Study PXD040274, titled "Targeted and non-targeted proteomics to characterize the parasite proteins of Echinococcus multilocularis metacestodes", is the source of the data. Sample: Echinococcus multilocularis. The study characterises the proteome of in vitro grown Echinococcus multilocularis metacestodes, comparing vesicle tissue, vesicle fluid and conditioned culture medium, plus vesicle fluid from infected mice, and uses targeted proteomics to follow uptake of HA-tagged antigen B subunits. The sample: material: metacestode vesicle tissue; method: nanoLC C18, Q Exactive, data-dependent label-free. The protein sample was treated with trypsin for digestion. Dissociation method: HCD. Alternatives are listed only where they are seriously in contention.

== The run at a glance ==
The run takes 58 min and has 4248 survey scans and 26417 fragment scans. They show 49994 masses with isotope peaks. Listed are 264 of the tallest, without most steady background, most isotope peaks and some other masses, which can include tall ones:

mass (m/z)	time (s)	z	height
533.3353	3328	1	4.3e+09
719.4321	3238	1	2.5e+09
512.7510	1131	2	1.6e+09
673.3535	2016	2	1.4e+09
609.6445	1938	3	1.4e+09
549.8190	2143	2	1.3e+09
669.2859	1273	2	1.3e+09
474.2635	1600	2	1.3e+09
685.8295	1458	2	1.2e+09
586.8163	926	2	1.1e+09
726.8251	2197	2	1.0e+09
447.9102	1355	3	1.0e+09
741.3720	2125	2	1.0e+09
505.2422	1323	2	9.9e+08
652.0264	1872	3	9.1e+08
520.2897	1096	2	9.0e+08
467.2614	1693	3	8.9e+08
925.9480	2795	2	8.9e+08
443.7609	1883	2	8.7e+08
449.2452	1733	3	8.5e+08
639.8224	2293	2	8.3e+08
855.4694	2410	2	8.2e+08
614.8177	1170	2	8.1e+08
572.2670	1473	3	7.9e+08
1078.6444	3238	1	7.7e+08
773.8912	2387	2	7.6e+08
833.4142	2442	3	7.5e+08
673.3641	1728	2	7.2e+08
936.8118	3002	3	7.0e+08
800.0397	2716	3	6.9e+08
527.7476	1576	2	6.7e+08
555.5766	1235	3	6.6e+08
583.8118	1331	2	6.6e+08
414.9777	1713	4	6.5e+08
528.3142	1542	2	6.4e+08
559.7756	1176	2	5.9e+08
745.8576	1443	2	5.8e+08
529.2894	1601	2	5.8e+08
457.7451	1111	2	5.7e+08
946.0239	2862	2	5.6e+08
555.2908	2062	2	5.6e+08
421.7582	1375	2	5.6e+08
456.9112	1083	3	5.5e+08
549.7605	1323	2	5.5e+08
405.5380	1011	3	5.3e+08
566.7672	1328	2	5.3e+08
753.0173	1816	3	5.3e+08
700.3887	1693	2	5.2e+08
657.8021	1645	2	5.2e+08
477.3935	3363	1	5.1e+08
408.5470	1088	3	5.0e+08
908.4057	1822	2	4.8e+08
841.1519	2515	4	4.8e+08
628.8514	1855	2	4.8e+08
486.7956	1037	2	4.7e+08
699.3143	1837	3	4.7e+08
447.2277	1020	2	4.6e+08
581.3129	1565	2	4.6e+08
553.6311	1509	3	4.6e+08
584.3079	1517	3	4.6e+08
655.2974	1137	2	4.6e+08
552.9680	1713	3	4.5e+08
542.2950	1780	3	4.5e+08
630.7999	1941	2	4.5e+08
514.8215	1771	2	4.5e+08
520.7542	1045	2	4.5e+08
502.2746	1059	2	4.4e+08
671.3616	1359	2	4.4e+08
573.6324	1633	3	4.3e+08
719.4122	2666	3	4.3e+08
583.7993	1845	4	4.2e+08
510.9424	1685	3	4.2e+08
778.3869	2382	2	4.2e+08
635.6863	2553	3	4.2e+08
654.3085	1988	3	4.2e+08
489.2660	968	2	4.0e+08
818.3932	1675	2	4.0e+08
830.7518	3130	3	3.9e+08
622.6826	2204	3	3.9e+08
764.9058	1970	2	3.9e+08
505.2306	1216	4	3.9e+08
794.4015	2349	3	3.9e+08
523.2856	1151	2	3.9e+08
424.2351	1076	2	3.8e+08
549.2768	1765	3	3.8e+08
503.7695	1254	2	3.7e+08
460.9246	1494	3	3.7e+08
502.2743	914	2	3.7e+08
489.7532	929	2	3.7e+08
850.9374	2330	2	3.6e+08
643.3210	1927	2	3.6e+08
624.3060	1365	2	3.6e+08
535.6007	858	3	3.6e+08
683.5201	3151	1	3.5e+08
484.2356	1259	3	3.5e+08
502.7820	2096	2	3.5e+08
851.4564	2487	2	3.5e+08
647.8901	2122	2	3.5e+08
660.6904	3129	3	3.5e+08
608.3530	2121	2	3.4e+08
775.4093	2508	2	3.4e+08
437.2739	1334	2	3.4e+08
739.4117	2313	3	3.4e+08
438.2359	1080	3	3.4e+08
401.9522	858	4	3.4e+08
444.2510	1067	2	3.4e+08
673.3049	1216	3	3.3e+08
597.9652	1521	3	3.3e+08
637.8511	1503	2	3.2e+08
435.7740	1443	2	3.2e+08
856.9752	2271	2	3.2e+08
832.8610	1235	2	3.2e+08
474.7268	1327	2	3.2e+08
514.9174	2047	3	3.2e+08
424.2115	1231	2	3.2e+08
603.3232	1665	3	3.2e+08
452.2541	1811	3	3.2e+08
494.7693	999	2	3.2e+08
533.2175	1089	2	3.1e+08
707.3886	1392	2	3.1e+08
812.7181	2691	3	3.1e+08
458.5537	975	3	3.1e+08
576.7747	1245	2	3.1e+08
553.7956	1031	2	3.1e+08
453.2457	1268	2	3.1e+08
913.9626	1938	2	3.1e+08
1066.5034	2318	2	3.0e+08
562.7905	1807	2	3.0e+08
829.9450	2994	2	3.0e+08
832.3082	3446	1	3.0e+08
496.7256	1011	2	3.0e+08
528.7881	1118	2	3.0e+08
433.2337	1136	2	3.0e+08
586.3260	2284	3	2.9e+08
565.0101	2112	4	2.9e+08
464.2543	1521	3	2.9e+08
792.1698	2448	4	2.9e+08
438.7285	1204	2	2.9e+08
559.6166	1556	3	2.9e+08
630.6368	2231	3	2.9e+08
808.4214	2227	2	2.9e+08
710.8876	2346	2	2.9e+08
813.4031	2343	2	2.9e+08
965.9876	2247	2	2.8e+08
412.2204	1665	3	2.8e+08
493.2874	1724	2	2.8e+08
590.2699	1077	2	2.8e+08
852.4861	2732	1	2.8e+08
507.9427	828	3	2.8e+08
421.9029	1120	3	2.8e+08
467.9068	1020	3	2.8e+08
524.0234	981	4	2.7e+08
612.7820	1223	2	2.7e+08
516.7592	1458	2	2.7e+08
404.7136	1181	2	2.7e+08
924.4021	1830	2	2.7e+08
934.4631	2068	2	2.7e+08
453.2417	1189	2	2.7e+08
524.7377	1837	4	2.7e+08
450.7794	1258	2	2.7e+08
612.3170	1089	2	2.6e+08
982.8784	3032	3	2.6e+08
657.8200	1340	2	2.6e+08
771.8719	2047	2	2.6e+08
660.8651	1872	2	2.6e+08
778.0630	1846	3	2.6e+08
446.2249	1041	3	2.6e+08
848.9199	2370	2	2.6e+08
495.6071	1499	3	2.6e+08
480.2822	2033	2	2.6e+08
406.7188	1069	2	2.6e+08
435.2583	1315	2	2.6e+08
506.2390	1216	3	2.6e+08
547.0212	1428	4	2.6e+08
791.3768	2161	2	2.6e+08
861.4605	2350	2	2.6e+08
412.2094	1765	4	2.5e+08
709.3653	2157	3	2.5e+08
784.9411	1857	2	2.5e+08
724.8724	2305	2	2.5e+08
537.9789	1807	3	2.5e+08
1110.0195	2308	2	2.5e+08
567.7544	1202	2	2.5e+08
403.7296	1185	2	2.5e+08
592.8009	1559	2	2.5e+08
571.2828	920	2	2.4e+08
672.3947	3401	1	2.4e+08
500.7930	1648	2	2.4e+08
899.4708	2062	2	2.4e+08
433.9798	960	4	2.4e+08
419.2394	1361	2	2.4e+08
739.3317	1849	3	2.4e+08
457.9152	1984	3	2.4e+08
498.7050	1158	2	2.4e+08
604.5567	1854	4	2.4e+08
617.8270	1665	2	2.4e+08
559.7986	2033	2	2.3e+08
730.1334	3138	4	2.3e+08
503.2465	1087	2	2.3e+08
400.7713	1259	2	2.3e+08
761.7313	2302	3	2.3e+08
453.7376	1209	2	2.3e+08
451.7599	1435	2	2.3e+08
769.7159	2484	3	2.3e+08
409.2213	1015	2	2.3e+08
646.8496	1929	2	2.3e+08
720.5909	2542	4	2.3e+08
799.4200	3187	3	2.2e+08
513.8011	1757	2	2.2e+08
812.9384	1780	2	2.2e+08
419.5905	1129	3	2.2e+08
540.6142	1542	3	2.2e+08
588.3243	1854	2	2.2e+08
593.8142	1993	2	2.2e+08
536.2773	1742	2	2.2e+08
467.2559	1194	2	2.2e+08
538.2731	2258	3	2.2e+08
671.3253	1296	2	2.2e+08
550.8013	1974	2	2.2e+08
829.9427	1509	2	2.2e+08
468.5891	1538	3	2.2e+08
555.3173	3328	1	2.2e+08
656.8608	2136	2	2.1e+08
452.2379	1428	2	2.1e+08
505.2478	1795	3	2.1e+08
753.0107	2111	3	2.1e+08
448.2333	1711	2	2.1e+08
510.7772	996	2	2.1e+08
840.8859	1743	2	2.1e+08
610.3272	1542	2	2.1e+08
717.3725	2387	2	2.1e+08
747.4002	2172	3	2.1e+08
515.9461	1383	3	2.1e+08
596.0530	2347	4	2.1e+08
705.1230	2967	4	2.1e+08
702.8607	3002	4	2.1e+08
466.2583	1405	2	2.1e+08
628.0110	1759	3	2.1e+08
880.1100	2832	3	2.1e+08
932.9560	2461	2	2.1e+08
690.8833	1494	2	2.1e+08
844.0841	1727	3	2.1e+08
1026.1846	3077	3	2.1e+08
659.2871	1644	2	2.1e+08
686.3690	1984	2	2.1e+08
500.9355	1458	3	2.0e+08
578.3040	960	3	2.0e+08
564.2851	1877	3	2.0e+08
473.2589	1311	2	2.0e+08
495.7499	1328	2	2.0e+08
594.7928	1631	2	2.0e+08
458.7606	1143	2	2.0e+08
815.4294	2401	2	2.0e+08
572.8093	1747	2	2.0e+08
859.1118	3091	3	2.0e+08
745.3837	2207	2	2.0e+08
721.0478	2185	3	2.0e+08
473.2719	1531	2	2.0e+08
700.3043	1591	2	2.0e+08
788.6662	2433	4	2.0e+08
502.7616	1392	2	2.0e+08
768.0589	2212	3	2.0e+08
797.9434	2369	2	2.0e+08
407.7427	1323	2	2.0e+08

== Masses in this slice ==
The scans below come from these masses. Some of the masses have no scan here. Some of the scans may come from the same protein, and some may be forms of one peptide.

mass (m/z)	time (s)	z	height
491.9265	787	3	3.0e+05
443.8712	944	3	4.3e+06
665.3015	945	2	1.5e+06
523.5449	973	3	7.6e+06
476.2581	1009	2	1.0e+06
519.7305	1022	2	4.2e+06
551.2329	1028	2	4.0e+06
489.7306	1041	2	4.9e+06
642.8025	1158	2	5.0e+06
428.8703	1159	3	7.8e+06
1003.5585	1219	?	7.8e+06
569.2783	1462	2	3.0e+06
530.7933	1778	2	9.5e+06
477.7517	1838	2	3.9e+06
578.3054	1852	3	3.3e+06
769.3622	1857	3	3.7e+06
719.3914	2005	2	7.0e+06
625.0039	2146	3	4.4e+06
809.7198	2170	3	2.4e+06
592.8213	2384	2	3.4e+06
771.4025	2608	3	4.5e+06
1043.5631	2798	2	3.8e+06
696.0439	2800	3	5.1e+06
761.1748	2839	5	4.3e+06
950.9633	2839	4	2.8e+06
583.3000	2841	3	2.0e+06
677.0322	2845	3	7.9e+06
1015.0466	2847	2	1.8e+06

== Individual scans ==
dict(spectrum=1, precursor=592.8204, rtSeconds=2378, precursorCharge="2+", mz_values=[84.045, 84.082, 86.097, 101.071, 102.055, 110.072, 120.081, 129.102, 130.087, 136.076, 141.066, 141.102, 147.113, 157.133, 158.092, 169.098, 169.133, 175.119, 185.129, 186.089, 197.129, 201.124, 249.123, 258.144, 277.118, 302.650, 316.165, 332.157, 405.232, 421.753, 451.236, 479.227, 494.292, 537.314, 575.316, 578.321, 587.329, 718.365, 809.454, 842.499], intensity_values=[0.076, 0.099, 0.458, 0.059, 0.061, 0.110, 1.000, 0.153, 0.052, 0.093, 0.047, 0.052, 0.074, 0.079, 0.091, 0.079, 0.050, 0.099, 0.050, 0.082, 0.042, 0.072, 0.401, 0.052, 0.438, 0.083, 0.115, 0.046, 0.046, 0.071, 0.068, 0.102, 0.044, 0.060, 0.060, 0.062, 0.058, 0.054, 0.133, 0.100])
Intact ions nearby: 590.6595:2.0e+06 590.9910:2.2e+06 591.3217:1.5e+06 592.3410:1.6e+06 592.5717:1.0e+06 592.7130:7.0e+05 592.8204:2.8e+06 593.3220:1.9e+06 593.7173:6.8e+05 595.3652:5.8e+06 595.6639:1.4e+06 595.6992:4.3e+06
Fragment assignments: {"147.11": "y1 +K", "494.29": "y4 +YLA", "809.45": "y7 +PAF", "405.23": "y7^2", "277.12": "b2 +FE", "129.10": "y1-H2O", "130.09": "y1-NH3", "201.12": "y2-NH3", "249.12": "a2", "141.10": "internal PA-CO", "157.13": "internal LA-CO", "169.10": "internal PA", "169.13": "internal VP-CO", "185.13": "internal LA", "197.13": "internal VP", "316.17": "internal PAF", "479.23": "internal PAFY", "84.05": "imm E-H2O", "84.08": "imm K-NH3", "86.10": "imm L/I", "102.06": "imm E", "120.08": "imm F", "136.08": "imm Y"}
Matches:
#1 FEVPAFYLAK (prob. 90%)

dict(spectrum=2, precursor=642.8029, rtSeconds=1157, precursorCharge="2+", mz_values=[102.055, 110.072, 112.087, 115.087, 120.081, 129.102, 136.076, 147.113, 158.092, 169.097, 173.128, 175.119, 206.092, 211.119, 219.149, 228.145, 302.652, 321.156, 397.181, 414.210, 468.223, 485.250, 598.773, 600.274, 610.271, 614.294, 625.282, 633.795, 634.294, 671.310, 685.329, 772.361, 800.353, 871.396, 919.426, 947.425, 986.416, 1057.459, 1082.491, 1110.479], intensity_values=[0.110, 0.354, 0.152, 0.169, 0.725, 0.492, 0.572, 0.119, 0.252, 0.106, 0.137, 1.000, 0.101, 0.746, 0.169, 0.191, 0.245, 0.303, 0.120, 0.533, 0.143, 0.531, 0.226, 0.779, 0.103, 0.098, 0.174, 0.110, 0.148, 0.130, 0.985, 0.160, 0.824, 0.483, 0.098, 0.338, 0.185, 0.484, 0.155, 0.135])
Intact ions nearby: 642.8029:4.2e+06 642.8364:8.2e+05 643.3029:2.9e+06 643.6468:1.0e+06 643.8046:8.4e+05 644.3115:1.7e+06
Fragment assignments: {"175.12": "y1 +R", "614.29": "y4 +EFY", "685.33": "y5 +A", "871.40": "y7 +AD", "986.42": "y8 +D", "1057.46": "y9 +A", "228.15": "b2 +AR", "414.21": "b4 +AD", "485.25": "b5 +A", "600.27": "b6 +D", "671.31": "b7 +A", "800.35": "b8 +E", "947.43": "b9 +F", "1110.48": "b10 +Y", "158.09": "y1-NH3", "321.16": "y2-NH3", "598.77": "y10-NH3^2", "211.12": "b2-NH3", "397.18": "b4-NH3", "468.22": "b5-NH3", "772.36": "a8", "919.43": "a9", "1082.49": "a10", "633.80": "precursor-H2O^2", "634.29": "precursor-NH3^2", "102.06": "imm E", "112.09": "imm R-NH3", "120.08": "imm F", "136.08": "imm Y"}
Matches:
#1 ARADADAEFYR (prob. 99%)

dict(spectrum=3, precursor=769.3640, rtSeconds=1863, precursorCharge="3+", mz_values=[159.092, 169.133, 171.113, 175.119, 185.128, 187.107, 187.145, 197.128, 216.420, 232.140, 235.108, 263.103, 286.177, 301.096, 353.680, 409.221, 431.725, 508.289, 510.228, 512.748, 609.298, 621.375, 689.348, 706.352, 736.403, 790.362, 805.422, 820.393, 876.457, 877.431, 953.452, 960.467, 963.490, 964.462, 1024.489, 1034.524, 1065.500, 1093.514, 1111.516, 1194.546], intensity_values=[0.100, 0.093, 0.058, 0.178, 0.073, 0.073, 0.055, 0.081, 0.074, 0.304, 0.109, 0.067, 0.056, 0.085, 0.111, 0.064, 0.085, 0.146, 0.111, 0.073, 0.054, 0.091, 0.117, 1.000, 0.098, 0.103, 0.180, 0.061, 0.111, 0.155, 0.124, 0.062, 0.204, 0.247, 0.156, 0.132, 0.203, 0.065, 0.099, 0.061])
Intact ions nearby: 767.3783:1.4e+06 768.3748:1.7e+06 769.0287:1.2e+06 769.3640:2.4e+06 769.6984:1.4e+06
Fragment assignments: {"175.12": "y1 +R", "232.14": "y2 +G", "510.23": "y4 +YD", "609.30": "y5 +V", "706.35": "y6 +P", "353.68": "y6^2", "805.42": "y7 +V", "876.46": "y8 +A", "963.49": "y9 +S", "1034.52": "y10 +A", "409.22": "b4", "508.29": "b5 +V", "621.38": "b6 +L", "736.40": "b7 +D", "953.45": "b9 +C[Carbamidomethyl]G", "1024.49": "b10 +A", "512.75": "b10^2", "1111.52": "b11 +S", "1093.51": "b11-H2O", "169.13": "internal VP-CO", "171.11": "internal GL", "197.13": "internal VP"}
Matches:
#1 HTGLVLDC[Carbamidomethyl]GASC[Carbamidomethyl]ASAVPVYDGR selected as M+1 (prob. 99%)

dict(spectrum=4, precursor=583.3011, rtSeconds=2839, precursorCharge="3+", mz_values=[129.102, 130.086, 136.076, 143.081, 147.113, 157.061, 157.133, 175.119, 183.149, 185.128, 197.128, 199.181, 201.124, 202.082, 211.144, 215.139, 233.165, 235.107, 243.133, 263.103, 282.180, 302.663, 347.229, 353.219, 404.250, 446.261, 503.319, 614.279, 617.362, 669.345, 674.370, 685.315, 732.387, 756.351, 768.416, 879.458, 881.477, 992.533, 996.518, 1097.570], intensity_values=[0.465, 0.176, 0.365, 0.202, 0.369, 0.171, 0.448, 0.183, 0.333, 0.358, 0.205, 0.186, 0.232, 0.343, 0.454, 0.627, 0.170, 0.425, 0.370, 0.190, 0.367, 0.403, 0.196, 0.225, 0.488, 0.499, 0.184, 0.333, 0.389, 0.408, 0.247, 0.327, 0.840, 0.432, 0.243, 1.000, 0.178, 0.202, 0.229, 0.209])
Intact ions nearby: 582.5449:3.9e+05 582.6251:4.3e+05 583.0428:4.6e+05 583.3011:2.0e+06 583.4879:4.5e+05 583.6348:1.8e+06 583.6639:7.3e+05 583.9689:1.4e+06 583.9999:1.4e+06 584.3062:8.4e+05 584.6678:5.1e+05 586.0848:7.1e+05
Fragment assignments: {"147.11": "y1 +K", "347.23": "y3 +SL", "404.25": "y4 +G", "503.32": "y5 +V", "617.36": "y6 +N", "732.39": "y7 +D", "879.46": "y8 +F", "992.53": "y9 +L", "202.08": "b2 +SN", "614.28": "b6", "685.32": "b7 +A", "756.35": "b8 +A", "129.10": "y1-H2O", "130.09": "y1-NH3", "282.18": "internal PLA", "353.22": "internal PLAA"}
Matches:
#1 SNSDPLAALFDNVGSLK (prob. 99%)
Another precursor seems to contribute: ELIAILTDLVTQHQR, charge 3, m/z 584.00; its peaks: y1 175.12, b2 243.13, y5 669.35, y6 768.42, y8 996.52, y9 1097.57

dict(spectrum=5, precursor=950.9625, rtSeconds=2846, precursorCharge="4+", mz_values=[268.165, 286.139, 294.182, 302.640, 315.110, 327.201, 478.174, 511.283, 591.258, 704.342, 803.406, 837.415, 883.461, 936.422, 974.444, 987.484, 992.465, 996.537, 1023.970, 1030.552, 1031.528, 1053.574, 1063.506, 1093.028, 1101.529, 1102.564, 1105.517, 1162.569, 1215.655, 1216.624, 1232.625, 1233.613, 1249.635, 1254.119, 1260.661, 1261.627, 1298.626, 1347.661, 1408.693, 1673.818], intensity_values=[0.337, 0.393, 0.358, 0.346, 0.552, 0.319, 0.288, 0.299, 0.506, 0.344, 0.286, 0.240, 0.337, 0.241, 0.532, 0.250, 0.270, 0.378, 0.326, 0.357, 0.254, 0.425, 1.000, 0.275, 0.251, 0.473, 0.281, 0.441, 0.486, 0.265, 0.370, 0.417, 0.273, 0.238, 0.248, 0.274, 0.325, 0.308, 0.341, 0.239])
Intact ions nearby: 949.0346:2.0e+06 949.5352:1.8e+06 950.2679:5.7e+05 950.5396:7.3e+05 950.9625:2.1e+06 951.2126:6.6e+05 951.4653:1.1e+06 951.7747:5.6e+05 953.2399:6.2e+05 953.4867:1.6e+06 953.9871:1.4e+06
Fragment assignments: {"1102.56": "y9", "1249.64": "y10 +F", "974.44": "b16^2", "1023.97": "b17^2 +V", "1105.52": "b18^2 +Y", "1232.63": "y10-NH3", "987.48": "b8-H2O"}
Matches:
#1 VHHELNQFC[Carbamidomethyl]SSHTLQEVYIDLFDQIDENLKK selected as M+1 (prob. 60%)

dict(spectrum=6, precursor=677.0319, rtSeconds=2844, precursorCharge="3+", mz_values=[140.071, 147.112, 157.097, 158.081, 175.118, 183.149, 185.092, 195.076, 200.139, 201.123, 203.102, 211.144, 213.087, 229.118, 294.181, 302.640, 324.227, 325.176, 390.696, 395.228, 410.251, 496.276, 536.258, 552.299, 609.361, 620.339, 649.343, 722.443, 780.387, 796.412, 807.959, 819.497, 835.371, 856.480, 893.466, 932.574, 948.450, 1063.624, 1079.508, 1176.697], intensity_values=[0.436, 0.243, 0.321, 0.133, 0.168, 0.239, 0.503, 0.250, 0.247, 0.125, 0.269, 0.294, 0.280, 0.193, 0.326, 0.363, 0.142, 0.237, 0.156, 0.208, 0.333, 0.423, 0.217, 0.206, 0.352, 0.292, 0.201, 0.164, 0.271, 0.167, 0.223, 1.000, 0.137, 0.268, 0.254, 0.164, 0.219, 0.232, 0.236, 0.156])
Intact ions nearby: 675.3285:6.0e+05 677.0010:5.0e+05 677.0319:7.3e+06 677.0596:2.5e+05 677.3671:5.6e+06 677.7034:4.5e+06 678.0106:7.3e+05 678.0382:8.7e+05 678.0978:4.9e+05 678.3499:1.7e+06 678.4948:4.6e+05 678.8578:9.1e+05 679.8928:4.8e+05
Fragment assignments: {"147.11": "y1 +K", "294.18": "y2 +F", "395.23": "y3 +T", "496.28": "y4 +T", "609.36": "y5 +I", "722.44": "y6 +L", "819.50": "y7 +P", "410.25": "y7^2", "932.57": "y8 +I", "1063.62": "y9 +M", "1176.70": "y10 +L", "807.96": "y14^2", "856.48": "y15^2 +P", "213.09": "b2-H2O", "835.37": "b8-H2O", "948.45": "b9-H2O", "1079.51": "b10-H2O", "203.10": "a2", "157.10": "internal SP-CO", "183.15": "internal IP-CO", "185.09": "internal SP", "211.14": "internal IP", "324.23": "internal IPL", "536.26": "internal PPGFH", "649.34": "internal PPGFHL"}
Matches:
#1 ETSPPGFHLMIPLITTFK (prob. 99%)

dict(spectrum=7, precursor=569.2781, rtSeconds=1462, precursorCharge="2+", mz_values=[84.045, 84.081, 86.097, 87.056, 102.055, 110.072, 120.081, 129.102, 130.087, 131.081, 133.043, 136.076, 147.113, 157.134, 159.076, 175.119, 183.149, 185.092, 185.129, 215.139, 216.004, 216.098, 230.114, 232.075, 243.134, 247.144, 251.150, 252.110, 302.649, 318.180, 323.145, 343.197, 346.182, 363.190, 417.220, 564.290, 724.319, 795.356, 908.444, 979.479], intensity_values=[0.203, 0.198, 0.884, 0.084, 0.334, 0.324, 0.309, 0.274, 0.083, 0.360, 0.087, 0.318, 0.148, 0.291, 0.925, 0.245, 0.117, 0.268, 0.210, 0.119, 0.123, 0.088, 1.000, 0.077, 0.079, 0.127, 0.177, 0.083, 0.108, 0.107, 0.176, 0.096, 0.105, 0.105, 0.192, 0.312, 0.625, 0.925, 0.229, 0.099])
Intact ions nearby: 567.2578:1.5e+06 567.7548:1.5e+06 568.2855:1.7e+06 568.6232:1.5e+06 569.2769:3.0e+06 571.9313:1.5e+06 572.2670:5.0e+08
Fragment assignments: {"175.12": "y1 +R", "346.18": "y3 +NG", "417.22": "y4 +A", "564.29": "y5 +F", "724.32": "y6 +C[Carbamidomethyl]", "795.36": "y7 +A", "908.44": "y8 +L", "979.48": "y9 +A", "159.08": "b2 +SA", "230.11": "b3 +A", "343.20": "b4 +L", "131.08": "a2", "157.13": "internal AL-CO", "185.13": "internal AL", "232.08": "internal AC[Carbamidomethyl]", "86.10": "imm L/I", "87.06": "imm N", "120.08": "imm F", "133.04": "imm C(cam)"}
Matches:
#1 SAALAC[Carbamidomethyl]FANGR (prob. 99%)

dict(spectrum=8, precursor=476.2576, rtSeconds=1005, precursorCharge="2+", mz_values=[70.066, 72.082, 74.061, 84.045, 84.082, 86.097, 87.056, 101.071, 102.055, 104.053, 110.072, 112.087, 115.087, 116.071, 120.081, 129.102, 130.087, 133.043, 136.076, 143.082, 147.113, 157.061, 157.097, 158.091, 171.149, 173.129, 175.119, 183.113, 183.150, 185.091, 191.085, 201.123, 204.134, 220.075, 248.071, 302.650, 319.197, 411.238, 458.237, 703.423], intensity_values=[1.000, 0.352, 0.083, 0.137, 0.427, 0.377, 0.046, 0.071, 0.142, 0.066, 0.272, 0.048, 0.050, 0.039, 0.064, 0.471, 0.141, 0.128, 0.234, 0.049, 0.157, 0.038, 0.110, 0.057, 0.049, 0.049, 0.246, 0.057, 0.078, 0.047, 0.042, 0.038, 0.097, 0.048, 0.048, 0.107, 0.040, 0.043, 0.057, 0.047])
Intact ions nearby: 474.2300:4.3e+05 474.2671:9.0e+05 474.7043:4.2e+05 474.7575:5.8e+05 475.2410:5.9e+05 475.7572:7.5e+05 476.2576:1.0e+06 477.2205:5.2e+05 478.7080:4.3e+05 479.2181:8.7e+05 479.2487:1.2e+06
Fragment assignments: nothing assigned
Matches: unassigned

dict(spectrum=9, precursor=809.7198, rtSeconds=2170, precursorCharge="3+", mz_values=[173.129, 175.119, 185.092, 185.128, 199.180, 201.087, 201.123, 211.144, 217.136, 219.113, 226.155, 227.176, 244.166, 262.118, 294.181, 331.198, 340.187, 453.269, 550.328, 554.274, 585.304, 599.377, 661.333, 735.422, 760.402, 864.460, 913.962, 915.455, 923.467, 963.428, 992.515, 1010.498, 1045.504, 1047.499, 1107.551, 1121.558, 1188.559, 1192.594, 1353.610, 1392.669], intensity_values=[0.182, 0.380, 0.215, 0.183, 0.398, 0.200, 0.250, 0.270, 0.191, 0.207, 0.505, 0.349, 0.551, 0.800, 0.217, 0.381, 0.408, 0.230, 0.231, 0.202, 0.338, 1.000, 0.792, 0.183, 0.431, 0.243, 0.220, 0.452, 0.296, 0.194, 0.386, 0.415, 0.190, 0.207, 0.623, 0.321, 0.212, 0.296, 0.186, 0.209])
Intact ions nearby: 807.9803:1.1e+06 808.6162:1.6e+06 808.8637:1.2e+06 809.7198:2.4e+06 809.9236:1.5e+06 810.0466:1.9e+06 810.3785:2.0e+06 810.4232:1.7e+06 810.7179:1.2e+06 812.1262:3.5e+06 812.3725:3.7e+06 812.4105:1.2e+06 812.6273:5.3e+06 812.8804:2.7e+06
Fragment assignments: {"244.17": "y2 +PK", "331.20": "y3 +S", "661.33": "y6 +GC[Carbamidomethyl]I", "760.40": "y7 +V", "923.47": "y8 +Y", "1010.50": "y9 +S", "1107.55": "y10 +P", "554.27": "y10^2", "1353.61": "y12 +DM", "1047.50": "y19^2", "262.12": "b3 +GGF", "1188.56": "b12", "226.16": "y2-H2O", "585.30": "internal PKIDM"}
Matches:
#1 GGFAGEDTPKIDMPSYVGC[Carbamidomethyl]ISPK selected as M+1 (prob. 99%)

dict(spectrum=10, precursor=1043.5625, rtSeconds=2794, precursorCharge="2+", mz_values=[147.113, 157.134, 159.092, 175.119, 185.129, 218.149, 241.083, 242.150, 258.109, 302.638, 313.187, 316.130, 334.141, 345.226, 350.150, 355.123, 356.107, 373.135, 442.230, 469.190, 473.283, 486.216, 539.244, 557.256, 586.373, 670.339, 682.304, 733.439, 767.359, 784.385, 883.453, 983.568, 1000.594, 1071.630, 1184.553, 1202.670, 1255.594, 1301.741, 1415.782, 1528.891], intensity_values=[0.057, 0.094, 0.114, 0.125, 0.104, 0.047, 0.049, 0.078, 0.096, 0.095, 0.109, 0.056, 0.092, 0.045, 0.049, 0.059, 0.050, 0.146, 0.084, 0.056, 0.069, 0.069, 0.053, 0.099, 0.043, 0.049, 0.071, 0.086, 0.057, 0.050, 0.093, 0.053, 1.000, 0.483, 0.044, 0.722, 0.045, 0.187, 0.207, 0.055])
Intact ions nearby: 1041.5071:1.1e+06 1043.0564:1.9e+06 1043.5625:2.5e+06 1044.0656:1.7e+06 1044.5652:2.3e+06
Fragment assignments: {"175.12": "y1 +R", "345.23": "y3 +AV", "473.28": "y4 +Q", "586.37": "y5 +I", "733.44": "y6 +F", "1000.59": "y9 +PGL", "1071.63": "y10 +A", "1202.67": "y11 +M", "1301.74": "y12 +V", "1415.78": "y13 +N", "185.13": "b2 +AL", "313.19": "b3 +Q", "442.23": "b4 +E", "557.26": "b5 +D", "670.34": "b6 +L", "784.39": "b7 +N", "883.45": "b8 +V", "983.57": "y9-NH3", "539.24": "b5-H2O", "767.36": "b7-NH3", "157.13": "a2", "242.15": "internal LQ", "258.11": "internal QE", "355.12": "internal QED-H2O", "373.14": "internal QED"}
Matches:
#1 ALQEDLNVMAPGLFIQAVR selected as M+1 (prob. 99%)

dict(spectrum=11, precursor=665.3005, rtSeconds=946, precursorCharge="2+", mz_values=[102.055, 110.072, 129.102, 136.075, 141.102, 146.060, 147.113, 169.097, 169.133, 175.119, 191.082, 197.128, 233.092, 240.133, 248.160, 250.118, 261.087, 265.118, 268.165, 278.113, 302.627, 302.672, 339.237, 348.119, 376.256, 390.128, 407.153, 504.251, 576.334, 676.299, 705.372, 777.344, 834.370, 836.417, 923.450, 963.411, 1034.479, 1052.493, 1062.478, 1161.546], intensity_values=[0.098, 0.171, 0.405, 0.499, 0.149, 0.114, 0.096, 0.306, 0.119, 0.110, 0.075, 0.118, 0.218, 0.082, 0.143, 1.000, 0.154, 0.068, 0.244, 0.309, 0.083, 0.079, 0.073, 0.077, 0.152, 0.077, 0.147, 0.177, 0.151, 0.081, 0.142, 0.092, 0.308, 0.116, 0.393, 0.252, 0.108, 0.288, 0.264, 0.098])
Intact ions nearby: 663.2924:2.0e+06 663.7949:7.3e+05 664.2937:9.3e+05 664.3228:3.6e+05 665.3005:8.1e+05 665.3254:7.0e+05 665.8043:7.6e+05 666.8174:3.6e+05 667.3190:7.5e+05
Fragment assignments: {"147.11": "y1 +K", "248.16": "y2 +T", "376.26": "y3 +K", "576.33": "y5 +AE", "705.37": "y6 +E", "836.42": "y7 +M", "923.45": "y8 +S", "1052.49": "y9 +E", "278.11": "b2 +NY", "407.15": "b3 +E", "129.10": "y1-H2O", "1034.48": "y9-H2O", "261.09": "b2-NH3", "390.13": "b3-NH3", "250.12": "a2", "348.12": "internal ESM", "102.06": "imm E", "136.08": "imm Y"}
Matches:
#1 NYESMEAEKTK (prob. 99%)
Another precursor seems to contribute: APVVEGTGDSGGQR, charge 2, m/z 665.32; its peaks: b2 169.10, y1 175.12, b3 268.17, y5 504.25, y7 676.30, y8 777.34, y9 834.37, y10 963.41, y11 1062.48, y12 1161.55

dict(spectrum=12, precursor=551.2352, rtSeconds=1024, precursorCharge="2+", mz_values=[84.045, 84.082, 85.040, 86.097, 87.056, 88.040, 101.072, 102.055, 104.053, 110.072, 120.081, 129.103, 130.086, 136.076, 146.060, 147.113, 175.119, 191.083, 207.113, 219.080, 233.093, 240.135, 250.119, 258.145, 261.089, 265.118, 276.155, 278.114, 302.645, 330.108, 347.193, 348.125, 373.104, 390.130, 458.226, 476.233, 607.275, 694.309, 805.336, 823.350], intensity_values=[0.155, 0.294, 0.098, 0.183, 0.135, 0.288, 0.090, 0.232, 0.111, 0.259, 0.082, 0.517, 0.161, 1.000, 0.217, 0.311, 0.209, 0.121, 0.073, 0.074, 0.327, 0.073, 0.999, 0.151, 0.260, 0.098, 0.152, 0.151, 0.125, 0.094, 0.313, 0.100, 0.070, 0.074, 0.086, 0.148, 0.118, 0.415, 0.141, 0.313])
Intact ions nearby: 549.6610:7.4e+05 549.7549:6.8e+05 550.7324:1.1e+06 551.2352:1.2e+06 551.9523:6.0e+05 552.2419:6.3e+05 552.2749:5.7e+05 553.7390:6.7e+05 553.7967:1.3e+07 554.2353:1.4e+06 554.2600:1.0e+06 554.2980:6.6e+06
Fragment assignments: {"147.11": "y1 +K", "276.16": "y2 +E", "347.19": "y3 +A", "476.23": "y4 +E", "607.28": "y5 +M", "694.31": "y6 +S", "823.35": "y7 +E", "278.11": "b2 +NY", "129.10": "y1-H2O", "130.09": "y1-NH3", "258.15": "y2-H2O", "458.23": "y4-H2O", "805.34": "y7-H2O", "261.09": "b2-NH3", "390.13": "b3-NH3", "87.06": "a1", "250.12": "a2", "219.08": "internal SM", "348.13": "internal ESM", "84.05": "imm E-H2O", "84.08": "imm K-NH3", "102.06": "imm E", "104.05": "imm M", "136.08": "imm Y"}
Matches:
#1 NYESMEAEK selected as M+1 (prob. 99%)

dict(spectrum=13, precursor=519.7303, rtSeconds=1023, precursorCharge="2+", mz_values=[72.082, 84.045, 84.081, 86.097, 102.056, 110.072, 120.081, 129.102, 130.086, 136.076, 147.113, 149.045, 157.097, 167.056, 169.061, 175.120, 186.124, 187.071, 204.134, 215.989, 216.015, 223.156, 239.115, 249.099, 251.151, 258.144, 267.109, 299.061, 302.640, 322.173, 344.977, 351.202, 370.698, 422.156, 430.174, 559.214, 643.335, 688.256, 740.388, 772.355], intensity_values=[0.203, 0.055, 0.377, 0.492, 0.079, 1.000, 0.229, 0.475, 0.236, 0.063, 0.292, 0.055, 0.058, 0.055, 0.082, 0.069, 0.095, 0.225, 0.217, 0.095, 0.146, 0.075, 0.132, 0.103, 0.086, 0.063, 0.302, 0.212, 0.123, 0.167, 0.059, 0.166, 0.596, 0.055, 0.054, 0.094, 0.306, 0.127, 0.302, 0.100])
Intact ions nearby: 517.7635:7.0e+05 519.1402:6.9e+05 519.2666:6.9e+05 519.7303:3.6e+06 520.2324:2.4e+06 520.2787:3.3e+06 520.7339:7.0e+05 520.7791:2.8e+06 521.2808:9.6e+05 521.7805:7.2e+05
Fragment assignments: {"147.11": "y1 +K", "204.13": "y2 +G", "351.20": "y3 +F", "772.36": "y6 +YEE", "267.11": "b2 +HE", "430.17": "b3 +Y", "559.21": "b4 +E", "688.26": "b5 +E", "129.10": "y1-H2O", "130.09": "y1-NH3", "186.12": "y2-H2O", "249.10": "b2-H2O", "239.12": "a2", "422.16": "internal EYE", "84.05": "imm E-H2O", "84.08": "imm K-NH3", "102.06": "imm E", "110.07": "imm H", "120.08": "imm F", "136.08": "imm Y"}
Matches:
#1 HEYEEFGK (prob. 99%)

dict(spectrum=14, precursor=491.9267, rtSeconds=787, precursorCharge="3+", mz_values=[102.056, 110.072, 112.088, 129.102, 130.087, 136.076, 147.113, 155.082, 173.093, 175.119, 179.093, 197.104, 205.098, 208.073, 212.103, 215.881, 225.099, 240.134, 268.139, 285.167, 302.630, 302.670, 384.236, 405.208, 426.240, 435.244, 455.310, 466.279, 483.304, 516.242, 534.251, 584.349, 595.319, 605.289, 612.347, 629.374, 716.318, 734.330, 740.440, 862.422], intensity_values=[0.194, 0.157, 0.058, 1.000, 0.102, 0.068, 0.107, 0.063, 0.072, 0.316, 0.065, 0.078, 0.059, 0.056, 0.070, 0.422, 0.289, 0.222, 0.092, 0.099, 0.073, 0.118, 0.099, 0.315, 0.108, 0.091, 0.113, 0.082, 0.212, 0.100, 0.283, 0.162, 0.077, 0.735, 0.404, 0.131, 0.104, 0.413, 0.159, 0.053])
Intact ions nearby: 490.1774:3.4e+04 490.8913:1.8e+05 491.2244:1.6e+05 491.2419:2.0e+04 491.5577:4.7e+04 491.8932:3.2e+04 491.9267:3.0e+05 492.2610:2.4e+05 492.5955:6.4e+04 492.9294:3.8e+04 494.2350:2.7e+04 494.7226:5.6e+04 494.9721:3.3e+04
Fragment assignments: {"175.12": "y1 +R", "405.21": "y3 +TE", "534.25": "y4 +E", "605.29": "y5 +A", "734.33": "y6 +E", "862.42": "y7 +K", "285.17": "b2 +QR", "384.24": "b3 +V", "483.30": "b4 +V", "612.35": "b5 +E", "740.44": "b6 +K", "435.24": "b7^2 +E", "516.24": "y4-H2O", "716.32": "y6-H2O", "268.14": "b2-NH3", "466.28": "b4-NH3", "595.32": "b5-NH3", "426.24": "b7-H2O^2", "455.31": "a4", "584.35": "a5", "102.06": "imm E", "112.09": "imm R-NH3"}
Matches:
#1 QRVVEKEAETER (prob. 99%)

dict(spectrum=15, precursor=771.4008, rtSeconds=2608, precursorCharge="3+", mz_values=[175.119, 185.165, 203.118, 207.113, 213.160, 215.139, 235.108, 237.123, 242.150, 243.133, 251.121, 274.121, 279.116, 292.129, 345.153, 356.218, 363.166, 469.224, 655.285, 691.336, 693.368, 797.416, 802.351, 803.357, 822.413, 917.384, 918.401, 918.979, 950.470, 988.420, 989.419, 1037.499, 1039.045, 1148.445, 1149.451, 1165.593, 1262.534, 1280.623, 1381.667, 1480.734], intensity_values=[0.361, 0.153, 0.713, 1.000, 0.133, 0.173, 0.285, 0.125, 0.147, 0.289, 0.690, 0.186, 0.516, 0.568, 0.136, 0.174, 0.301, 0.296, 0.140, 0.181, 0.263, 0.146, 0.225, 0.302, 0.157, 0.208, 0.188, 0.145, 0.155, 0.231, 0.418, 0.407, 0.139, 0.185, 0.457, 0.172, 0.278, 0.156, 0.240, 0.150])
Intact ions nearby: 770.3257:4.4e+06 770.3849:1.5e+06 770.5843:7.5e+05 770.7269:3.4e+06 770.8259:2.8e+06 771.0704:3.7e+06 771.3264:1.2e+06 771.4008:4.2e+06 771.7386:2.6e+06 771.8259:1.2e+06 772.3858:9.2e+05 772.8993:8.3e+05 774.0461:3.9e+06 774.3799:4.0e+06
Fragment assignments: {"175.12": "y1 +R", "693.37": "y6", "822.41": "y7 +E", "950.47": "y8 +Q", "1037.50": "y9 +S", "1165.59": "y10 +K", "1280.62": "y11 +D", "1381.67": "y12 +T", "691.34": "y12^2", "1480.73": "y13 +V", "797.42": "y14^2 +I", "1039.05": "y19^2", "235.11": "b2 +SF", "292.13": "b3 +G", "363.17": "b4 +A", "274.12": "b3-H2O", "345.15": "b4-H2O", "207.11": "a2", "185.17": "internal IV-CO", "213.16": "internal IV", "215.14": "internal LE-CO", "242.15": "internal GAI", "243.13": "internal LE", "356.22": "internal ILE"}
Matches:
#1 SFGAILEIVTDKSQEGSQFVR selected as M+1 (prob. 99%)

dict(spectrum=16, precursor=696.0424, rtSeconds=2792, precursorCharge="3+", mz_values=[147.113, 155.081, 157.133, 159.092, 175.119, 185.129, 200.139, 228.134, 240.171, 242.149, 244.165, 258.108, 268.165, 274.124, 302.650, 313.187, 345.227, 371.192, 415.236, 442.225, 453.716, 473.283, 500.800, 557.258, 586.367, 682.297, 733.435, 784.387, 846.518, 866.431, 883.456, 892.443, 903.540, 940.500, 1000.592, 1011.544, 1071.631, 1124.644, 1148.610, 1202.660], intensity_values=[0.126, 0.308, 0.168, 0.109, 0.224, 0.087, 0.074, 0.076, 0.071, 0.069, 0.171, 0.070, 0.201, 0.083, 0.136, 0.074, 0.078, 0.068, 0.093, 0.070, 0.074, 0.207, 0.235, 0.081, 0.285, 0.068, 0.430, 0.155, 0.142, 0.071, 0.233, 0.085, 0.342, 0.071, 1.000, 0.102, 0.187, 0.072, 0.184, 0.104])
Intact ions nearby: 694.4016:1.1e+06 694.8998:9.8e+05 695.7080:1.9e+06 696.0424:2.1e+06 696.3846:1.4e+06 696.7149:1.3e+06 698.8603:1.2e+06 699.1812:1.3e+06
Fragment assignments: {"175.12": "y1 +R", "345.23": "y3 +AV", "473.28": "y4 +Q", "586.37": "y5 +I", "733.44": "y6 +F", "846.52": "y7 +L", "903.54": "y8 +G", "1000.59": "y9 +P", "500.80": "y9^2", "1071.63": "y10 +A", "185.13": "b2 +AL", "313.19": "b3 +Q", "442.23": "b4 +E", "557.26": "b5 +D", "784.39": "b7 +LN", "883.46": "b8 +V", "866.43": "b8-NH3", "157.13": "a2", "155.08": "internal PG", "200.14": "internal LN-CO", "228.13": "internal LN", "242.15": "internal LQ", "258.11": "internal QE", "268.17": "internal PGL", "371.19": "internal LQE", "415.24": "internal PGLF"}
Matches:
#1 ALQEDLNVMAPGLFIQAVR selected as M+1 (prob. 99%)

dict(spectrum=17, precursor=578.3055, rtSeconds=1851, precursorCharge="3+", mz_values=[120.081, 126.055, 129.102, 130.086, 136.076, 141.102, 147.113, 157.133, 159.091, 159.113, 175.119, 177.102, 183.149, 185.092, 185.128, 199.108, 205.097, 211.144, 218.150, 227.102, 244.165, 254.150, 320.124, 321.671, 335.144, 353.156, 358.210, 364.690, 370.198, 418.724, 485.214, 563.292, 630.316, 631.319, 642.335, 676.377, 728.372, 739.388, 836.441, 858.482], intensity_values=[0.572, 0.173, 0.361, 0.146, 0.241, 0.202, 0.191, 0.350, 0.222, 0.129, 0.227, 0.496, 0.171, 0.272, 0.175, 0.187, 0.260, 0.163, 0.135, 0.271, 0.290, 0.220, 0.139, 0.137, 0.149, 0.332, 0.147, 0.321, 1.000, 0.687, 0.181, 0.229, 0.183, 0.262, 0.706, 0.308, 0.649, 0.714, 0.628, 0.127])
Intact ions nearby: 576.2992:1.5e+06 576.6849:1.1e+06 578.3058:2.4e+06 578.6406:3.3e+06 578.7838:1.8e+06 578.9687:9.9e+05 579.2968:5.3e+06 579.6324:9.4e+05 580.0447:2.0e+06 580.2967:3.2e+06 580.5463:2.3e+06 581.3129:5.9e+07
Fragment assignments: {"147.11": "y1 +K", "244.17": "y2 +P", "358.21": "y3 +N", "631.32": "y5 +SW", "728.37": "y6 +P", "364.69": "y6^2", "353.16": "b3 +SQH", "563.29": "b5 +PI", "676.38": "b6 +L", "129.10": "y1-H2O", "130.09": "y1-NH3", "335.14": "b3-H2O", "858.48": "b8-H2O", "485.21": "internal PSWN", "159.09": "imm W"}
Matches:
#1 SQHPILLSEPSWNPK (prob. 99%)
Another precursor seems to contribute: GFDPPPSPWR, charge 2, m/z 578.28; its peaks: y1 175.12, b2 205.10, b3 320.12, y5 642.34, y6 739.39, y7 836.44

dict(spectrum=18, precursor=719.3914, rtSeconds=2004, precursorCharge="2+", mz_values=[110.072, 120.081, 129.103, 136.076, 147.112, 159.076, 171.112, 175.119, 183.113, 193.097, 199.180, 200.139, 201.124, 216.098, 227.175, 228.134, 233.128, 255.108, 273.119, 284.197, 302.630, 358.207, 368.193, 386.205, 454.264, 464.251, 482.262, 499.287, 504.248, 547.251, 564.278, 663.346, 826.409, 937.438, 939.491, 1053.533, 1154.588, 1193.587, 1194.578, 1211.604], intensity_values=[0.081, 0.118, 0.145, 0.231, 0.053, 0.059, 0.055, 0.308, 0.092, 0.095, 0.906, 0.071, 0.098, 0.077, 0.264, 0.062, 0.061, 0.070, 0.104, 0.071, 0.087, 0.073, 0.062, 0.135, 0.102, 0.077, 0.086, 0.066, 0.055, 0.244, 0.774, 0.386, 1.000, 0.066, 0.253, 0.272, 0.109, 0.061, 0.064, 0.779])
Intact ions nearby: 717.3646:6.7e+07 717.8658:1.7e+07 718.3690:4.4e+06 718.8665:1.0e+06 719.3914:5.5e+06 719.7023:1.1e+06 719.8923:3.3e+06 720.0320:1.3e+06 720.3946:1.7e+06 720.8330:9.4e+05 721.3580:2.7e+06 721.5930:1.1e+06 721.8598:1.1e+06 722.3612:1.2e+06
Fragment assignments: {"175.12": "y1 +R", "564.28": "y4 +PYE", "663.35": "y5 +V", "826.41": "y6 +Y", "939.49": "y7 +I", "1053.53": "y8 +N", "1154.59": "y9 +T", "1211.60": "y10 +G", "227.18": "b2 +II", "284.20": "b3 +G", "499.29": "b5 +TN", "547.25": "y4-NH3", "1193.59": "y10-H2O", "1194.58": "y10-NH3", "482.26": "b5-NH3", "199.18": "a2", "159.08": "internal GT", "171.11": "internal IG", "200.14": "internal NI-CO", "216.10": "internal TN", "228.13": "internal NI", "255.11": "internal GTN-H2O", "273.12": "internal GTN", "386.21": "internal IGTN", "136.08": "imm Y"}
Matches:
#1 IIGTNIYVPYER (prob. 99%)

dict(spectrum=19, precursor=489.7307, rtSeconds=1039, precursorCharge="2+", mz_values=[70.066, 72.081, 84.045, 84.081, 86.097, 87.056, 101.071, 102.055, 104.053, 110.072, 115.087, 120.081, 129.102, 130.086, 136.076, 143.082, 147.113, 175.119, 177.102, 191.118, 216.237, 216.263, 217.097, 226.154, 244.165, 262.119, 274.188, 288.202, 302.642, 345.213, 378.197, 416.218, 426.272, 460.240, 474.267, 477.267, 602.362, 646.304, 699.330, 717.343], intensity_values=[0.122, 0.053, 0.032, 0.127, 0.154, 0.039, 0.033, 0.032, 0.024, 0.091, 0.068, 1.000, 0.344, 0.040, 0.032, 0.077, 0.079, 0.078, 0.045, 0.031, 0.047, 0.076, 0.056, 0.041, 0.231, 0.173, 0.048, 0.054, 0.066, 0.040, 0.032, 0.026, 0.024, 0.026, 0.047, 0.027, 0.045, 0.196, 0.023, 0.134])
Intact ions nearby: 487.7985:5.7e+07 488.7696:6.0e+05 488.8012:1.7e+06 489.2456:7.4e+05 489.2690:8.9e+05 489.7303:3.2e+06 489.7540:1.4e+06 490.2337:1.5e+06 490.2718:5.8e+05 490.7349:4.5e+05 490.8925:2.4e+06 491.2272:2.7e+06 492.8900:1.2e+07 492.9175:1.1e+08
Fragment assignments: {"147.11": "y1 +K", "244.17": "y2 +P", "345.21": "y3 +T", "460.24": "y4 +D", "646.30": "y6 +GE", "717.34": "y7 +A", "262.12": "b3 +GGF", "129.10": "y1-H2O", "130.09": "y1-NH3", "226.15": "y2-H2O", "699.33": "y7-H2O", "87.06": "a2", "70.07": "imm P", "84.05": "imm E-H2O", "84.08": "imm K-NH3", "102.06": "imm E", "120.08": "imm F"}
Matches:
#1 GGFAGEDTPK (prob. 99%)

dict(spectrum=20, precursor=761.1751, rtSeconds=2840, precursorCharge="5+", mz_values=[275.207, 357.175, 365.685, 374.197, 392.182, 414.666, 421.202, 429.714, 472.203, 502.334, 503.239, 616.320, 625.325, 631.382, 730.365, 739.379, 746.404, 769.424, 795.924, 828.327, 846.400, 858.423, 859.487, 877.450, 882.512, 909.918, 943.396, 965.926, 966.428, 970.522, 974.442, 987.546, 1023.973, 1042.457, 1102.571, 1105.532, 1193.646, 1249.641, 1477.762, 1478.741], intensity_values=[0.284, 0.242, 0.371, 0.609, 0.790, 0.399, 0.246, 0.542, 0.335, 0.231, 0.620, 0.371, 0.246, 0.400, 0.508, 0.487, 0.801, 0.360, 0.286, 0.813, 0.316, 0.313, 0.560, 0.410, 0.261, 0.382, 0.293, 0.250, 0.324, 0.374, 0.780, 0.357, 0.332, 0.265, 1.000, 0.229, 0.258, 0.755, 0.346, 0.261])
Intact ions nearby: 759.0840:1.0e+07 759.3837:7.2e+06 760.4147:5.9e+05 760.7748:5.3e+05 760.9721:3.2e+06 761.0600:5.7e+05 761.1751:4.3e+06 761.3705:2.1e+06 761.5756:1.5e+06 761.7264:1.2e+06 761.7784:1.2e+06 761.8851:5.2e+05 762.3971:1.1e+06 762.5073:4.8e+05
Fragment assignments: {"275.21": "y2 +KK", "502.33": "y4 +NL", "631.38": "y5 +E", "746.40": "y6 +D", "859.49": "y7 +I", "987.55": "y8 +Q", "1102.57": "y9 +D", "1249.64": "y10 +F", "625.33": "y10^2", "1477.76": "y12 +DL", "739.38": "y12^2", "795.92": "y13^2 +I", "877.45": "y14^2 +Y", "374.20": "b3 +VHH", "503.24": "b4 +E", "616.32": "b5 +L", "730.37": "b6 +N", "365.69": "b6^2", "858.42": "b7 +Q", "429.71": "b7^2", "909.92": "b15^2", "974.44": "b16^2 +E", "1023.97": "b17^2 +V", "970.52": "y8-NH3", "357.18": "b6-NH3^2", "421.20": "b7-NH3^2", "965.93": "b16-NH3^2", "392.18": "internal EVY", "472.20": "internal DQID", "966.43": "b16-NH3^2 13C"}
Matches:
#1 VHHELNQFC[Carbamidomethyl]SSHTLQEVYIDLFDQIDENLKK selected as M+2 (prob. 99%)

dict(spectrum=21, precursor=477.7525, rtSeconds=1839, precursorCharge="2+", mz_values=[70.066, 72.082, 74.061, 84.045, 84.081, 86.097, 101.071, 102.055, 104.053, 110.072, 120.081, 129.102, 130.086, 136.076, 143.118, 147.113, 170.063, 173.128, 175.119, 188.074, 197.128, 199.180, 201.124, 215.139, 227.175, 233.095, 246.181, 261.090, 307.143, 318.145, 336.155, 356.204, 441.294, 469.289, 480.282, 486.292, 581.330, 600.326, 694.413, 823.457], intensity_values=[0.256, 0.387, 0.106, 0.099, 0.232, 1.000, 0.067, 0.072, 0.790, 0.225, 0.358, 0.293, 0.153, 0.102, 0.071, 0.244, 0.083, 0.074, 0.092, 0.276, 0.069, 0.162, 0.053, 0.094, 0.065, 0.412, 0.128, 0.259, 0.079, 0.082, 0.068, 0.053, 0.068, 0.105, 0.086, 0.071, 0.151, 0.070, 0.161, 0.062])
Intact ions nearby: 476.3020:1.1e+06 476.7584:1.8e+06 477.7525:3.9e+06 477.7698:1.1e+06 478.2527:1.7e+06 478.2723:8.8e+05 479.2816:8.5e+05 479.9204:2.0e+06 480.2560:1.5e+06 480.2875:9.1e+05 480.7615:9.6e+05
Fragment assignments: {"147.11": "y1 +K", "246.18": "y2 +V", "480.28": "y4 +SF", "581.33": "y5 +T", "694.41": "y6 +I", "823.46": "y7 +E", "261.09": "b2 +ME", "129.10": "y1-H2O", "130.09": "y1-NH3", "233.10": "a2", "197.13": "internal IT-H2O", "215.14": "internal IT", "318.15": "internal TSF-H2O", "336.16": "internal TSF", "72.08": "imm V", "74.06": "imm T", "84.05": "imm E-H2O", "84.08": "imm K-NH3", "86.10": "imm L/I", "102.06": "imm E", "104.05": "imm M", "120.08": "imm F"}
Matches:
#1 MEITSFVK (prob. 99%)

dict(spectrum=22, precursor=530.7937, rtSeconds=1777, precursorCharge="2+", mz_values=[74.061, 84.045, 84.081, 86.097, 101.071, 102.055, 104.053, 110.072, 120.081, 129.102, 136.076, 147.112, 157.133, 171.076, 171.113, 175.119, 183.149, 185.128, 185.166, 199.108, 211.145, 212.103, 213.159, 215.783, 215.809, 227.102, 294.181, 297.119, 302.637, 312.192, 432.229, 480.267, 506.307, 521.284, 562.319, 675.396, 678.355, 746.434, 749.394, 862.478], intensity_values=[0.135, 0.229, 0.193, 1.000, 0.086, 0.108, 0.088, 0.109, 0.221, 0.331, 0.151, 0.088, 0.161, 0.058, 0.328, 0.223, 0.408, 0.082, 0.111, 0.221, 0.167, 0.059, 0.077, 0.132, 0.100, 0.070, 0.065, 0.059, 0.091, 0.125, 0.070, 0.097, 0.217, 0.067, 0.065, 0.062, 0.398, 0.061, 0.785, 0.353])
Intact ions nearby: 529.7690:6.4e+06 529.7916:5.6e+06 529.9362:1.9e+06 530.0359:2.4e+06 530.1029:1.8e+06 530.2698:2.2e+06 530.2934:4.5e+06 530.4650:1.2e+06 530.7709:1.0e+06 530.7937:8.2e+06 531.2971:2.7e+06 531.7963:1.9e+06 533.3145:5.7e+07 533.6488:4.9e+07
Fragment assignments: {"175.12": "y1 +R", "506.31": "y4 +FIA", "678.36": "y6 +GD", "749.39": "y7 +A", "862.48": "y8 +L", "480.27": "y9^2 +P", "199.11": "b2 +TP", "312.19": "b3 +L", "294.18": "b3-H2O", "74.06": "a1", "171.11": "a2", "157.13": "internal LA-CO", "183.15": "internal PL-CO", "185.13": "internal LA", "211.15": "internal PL", "86.10": "imm L/I", "120.08": "imm F"}
Matches:
#1 TPLAGDFIAR (prob. 99%)

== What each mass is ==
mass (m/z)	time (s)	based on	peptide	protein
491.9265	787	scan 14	QRVVEKEAETER	Erlin 1 (A0A068Y9Z1)
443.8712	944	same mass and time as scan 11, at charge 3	NYESMEAEKTK	Erlin 1 (A0A068Y9Z1)
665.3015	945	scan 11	NYESMEAEKTK	Erlin 1 (A0A068Y9Z1)
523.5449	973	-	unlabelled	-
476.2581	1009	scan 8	unlabelled	-
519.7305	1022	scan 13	HEYEEFGK	Actin 6a (A0A068Y1J2)
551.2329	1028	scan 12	NYESMEAEK selected as M+1	Erlin 1 (A0A068Y9Z1)
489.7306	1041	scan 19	GGFAGEDTPK	Actin 6a (A0A068Y1J2)
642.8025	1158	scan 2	ARADADAEFYR	Erlin 1 (A0A068Y9Z1)
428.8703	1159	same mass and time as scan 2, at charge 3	ARADADAEFYR	Erlin 1 (A0A068Y9Z1)
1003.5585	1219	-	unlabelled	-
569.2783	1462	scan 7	SAALAC[Carbamidomethyl]FANGR	Actin 6a (A0A068Y1J2)
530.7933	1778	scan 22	TPLAGDFIAR	Actin 6a (A0A068Y1J2)
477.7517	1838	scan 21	MEITSFVK	Actin 6a (A0A068Y1J2)
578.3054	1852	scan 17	SQHPILLSEPSWNPK	Actin 6a (A0A068Y1J2)
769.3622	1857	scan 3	HTGLVLDC[Carbamidomethyl]GASC[Carbamidomethyl]ASAVPVYDGR selected as M+1	Actin 6a (A0A068Y1J2)
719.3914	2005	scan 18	IIGTNIYVPYER	Actin 6a (A0A068Y1J2)
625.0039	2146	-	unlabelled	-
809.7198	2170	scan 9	GGFAGEDTPKIDMPSYVGC[Carbamidomethyl]ISPK selected as M+1	Actin 6a (A0A068Y1J2)
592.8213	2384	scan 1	FEVPAFYLAK	Actin 6a (A0A068Y1J2)
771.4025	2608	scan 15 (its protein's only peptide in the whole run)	SFGAILEIVTDKSQEGSQFVR selected as M+1	Eukaryotic peptide chain release factor subunit 1 (A0A068YDN4) (rests on one peptide)
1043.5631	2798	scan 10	ALQEDLNVMAPGLFIQAVR selected as M+1	Erlin 1 (A0A068Y9Z1)
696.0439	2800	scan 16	ALQEDLNVMAPGLFIQAVR selected as M+1	Erlin 1 (A0A068Y9Z1)
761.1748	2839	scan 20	VHHELNQFC[Carbamidomethyl]SSHTLQEVYIDLFDQIDENLKK selected as M+2	Erlin 1 (A0A068Y9Z1)
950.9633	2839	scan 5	VHHELNQFC[Carbamidomethyl]SSHTLQEVYIDLFDQIDENLKK selected as M+1 (uncertain)	Erlin 1 (A0A068Y9Z1), if the peptide is right
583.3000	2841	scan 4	SNSDPLAALFDNVGSLK	Erlin 1 (A0A068Y9Z1)
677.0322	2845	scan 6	ETSPPGFHLMIPLITTFK	Erlin 1 (A0A068Y9Z1)
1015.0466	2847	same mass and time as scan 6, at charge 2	ETSPPGFHLMIPLITTFK	Erlin 1 (A0A068Y9Z1)

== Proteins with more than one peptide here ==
- Scans 1, 3, 7, 9, 13, 17, 18, 19, 21 and 22: 10 peptides of Actin 6a (EmuJ_001191400, A0A068Y1J2). These scans cover residues 19-41, 50-69, 96-110, 124-166, 175-184 and 394-401 of its 409 residues.
- Scans 2, 4, 6, 10, 11, 12, 14, 16 and 20: 8 peptides of Erlin 1 (EmuJ_000930000, A0A068Y9Z1). These scans cover residues 46-63, 123-172, 185-195, 203-214, 257-267 and 322-338 of its 379 residues. Scan 5 may belong here too.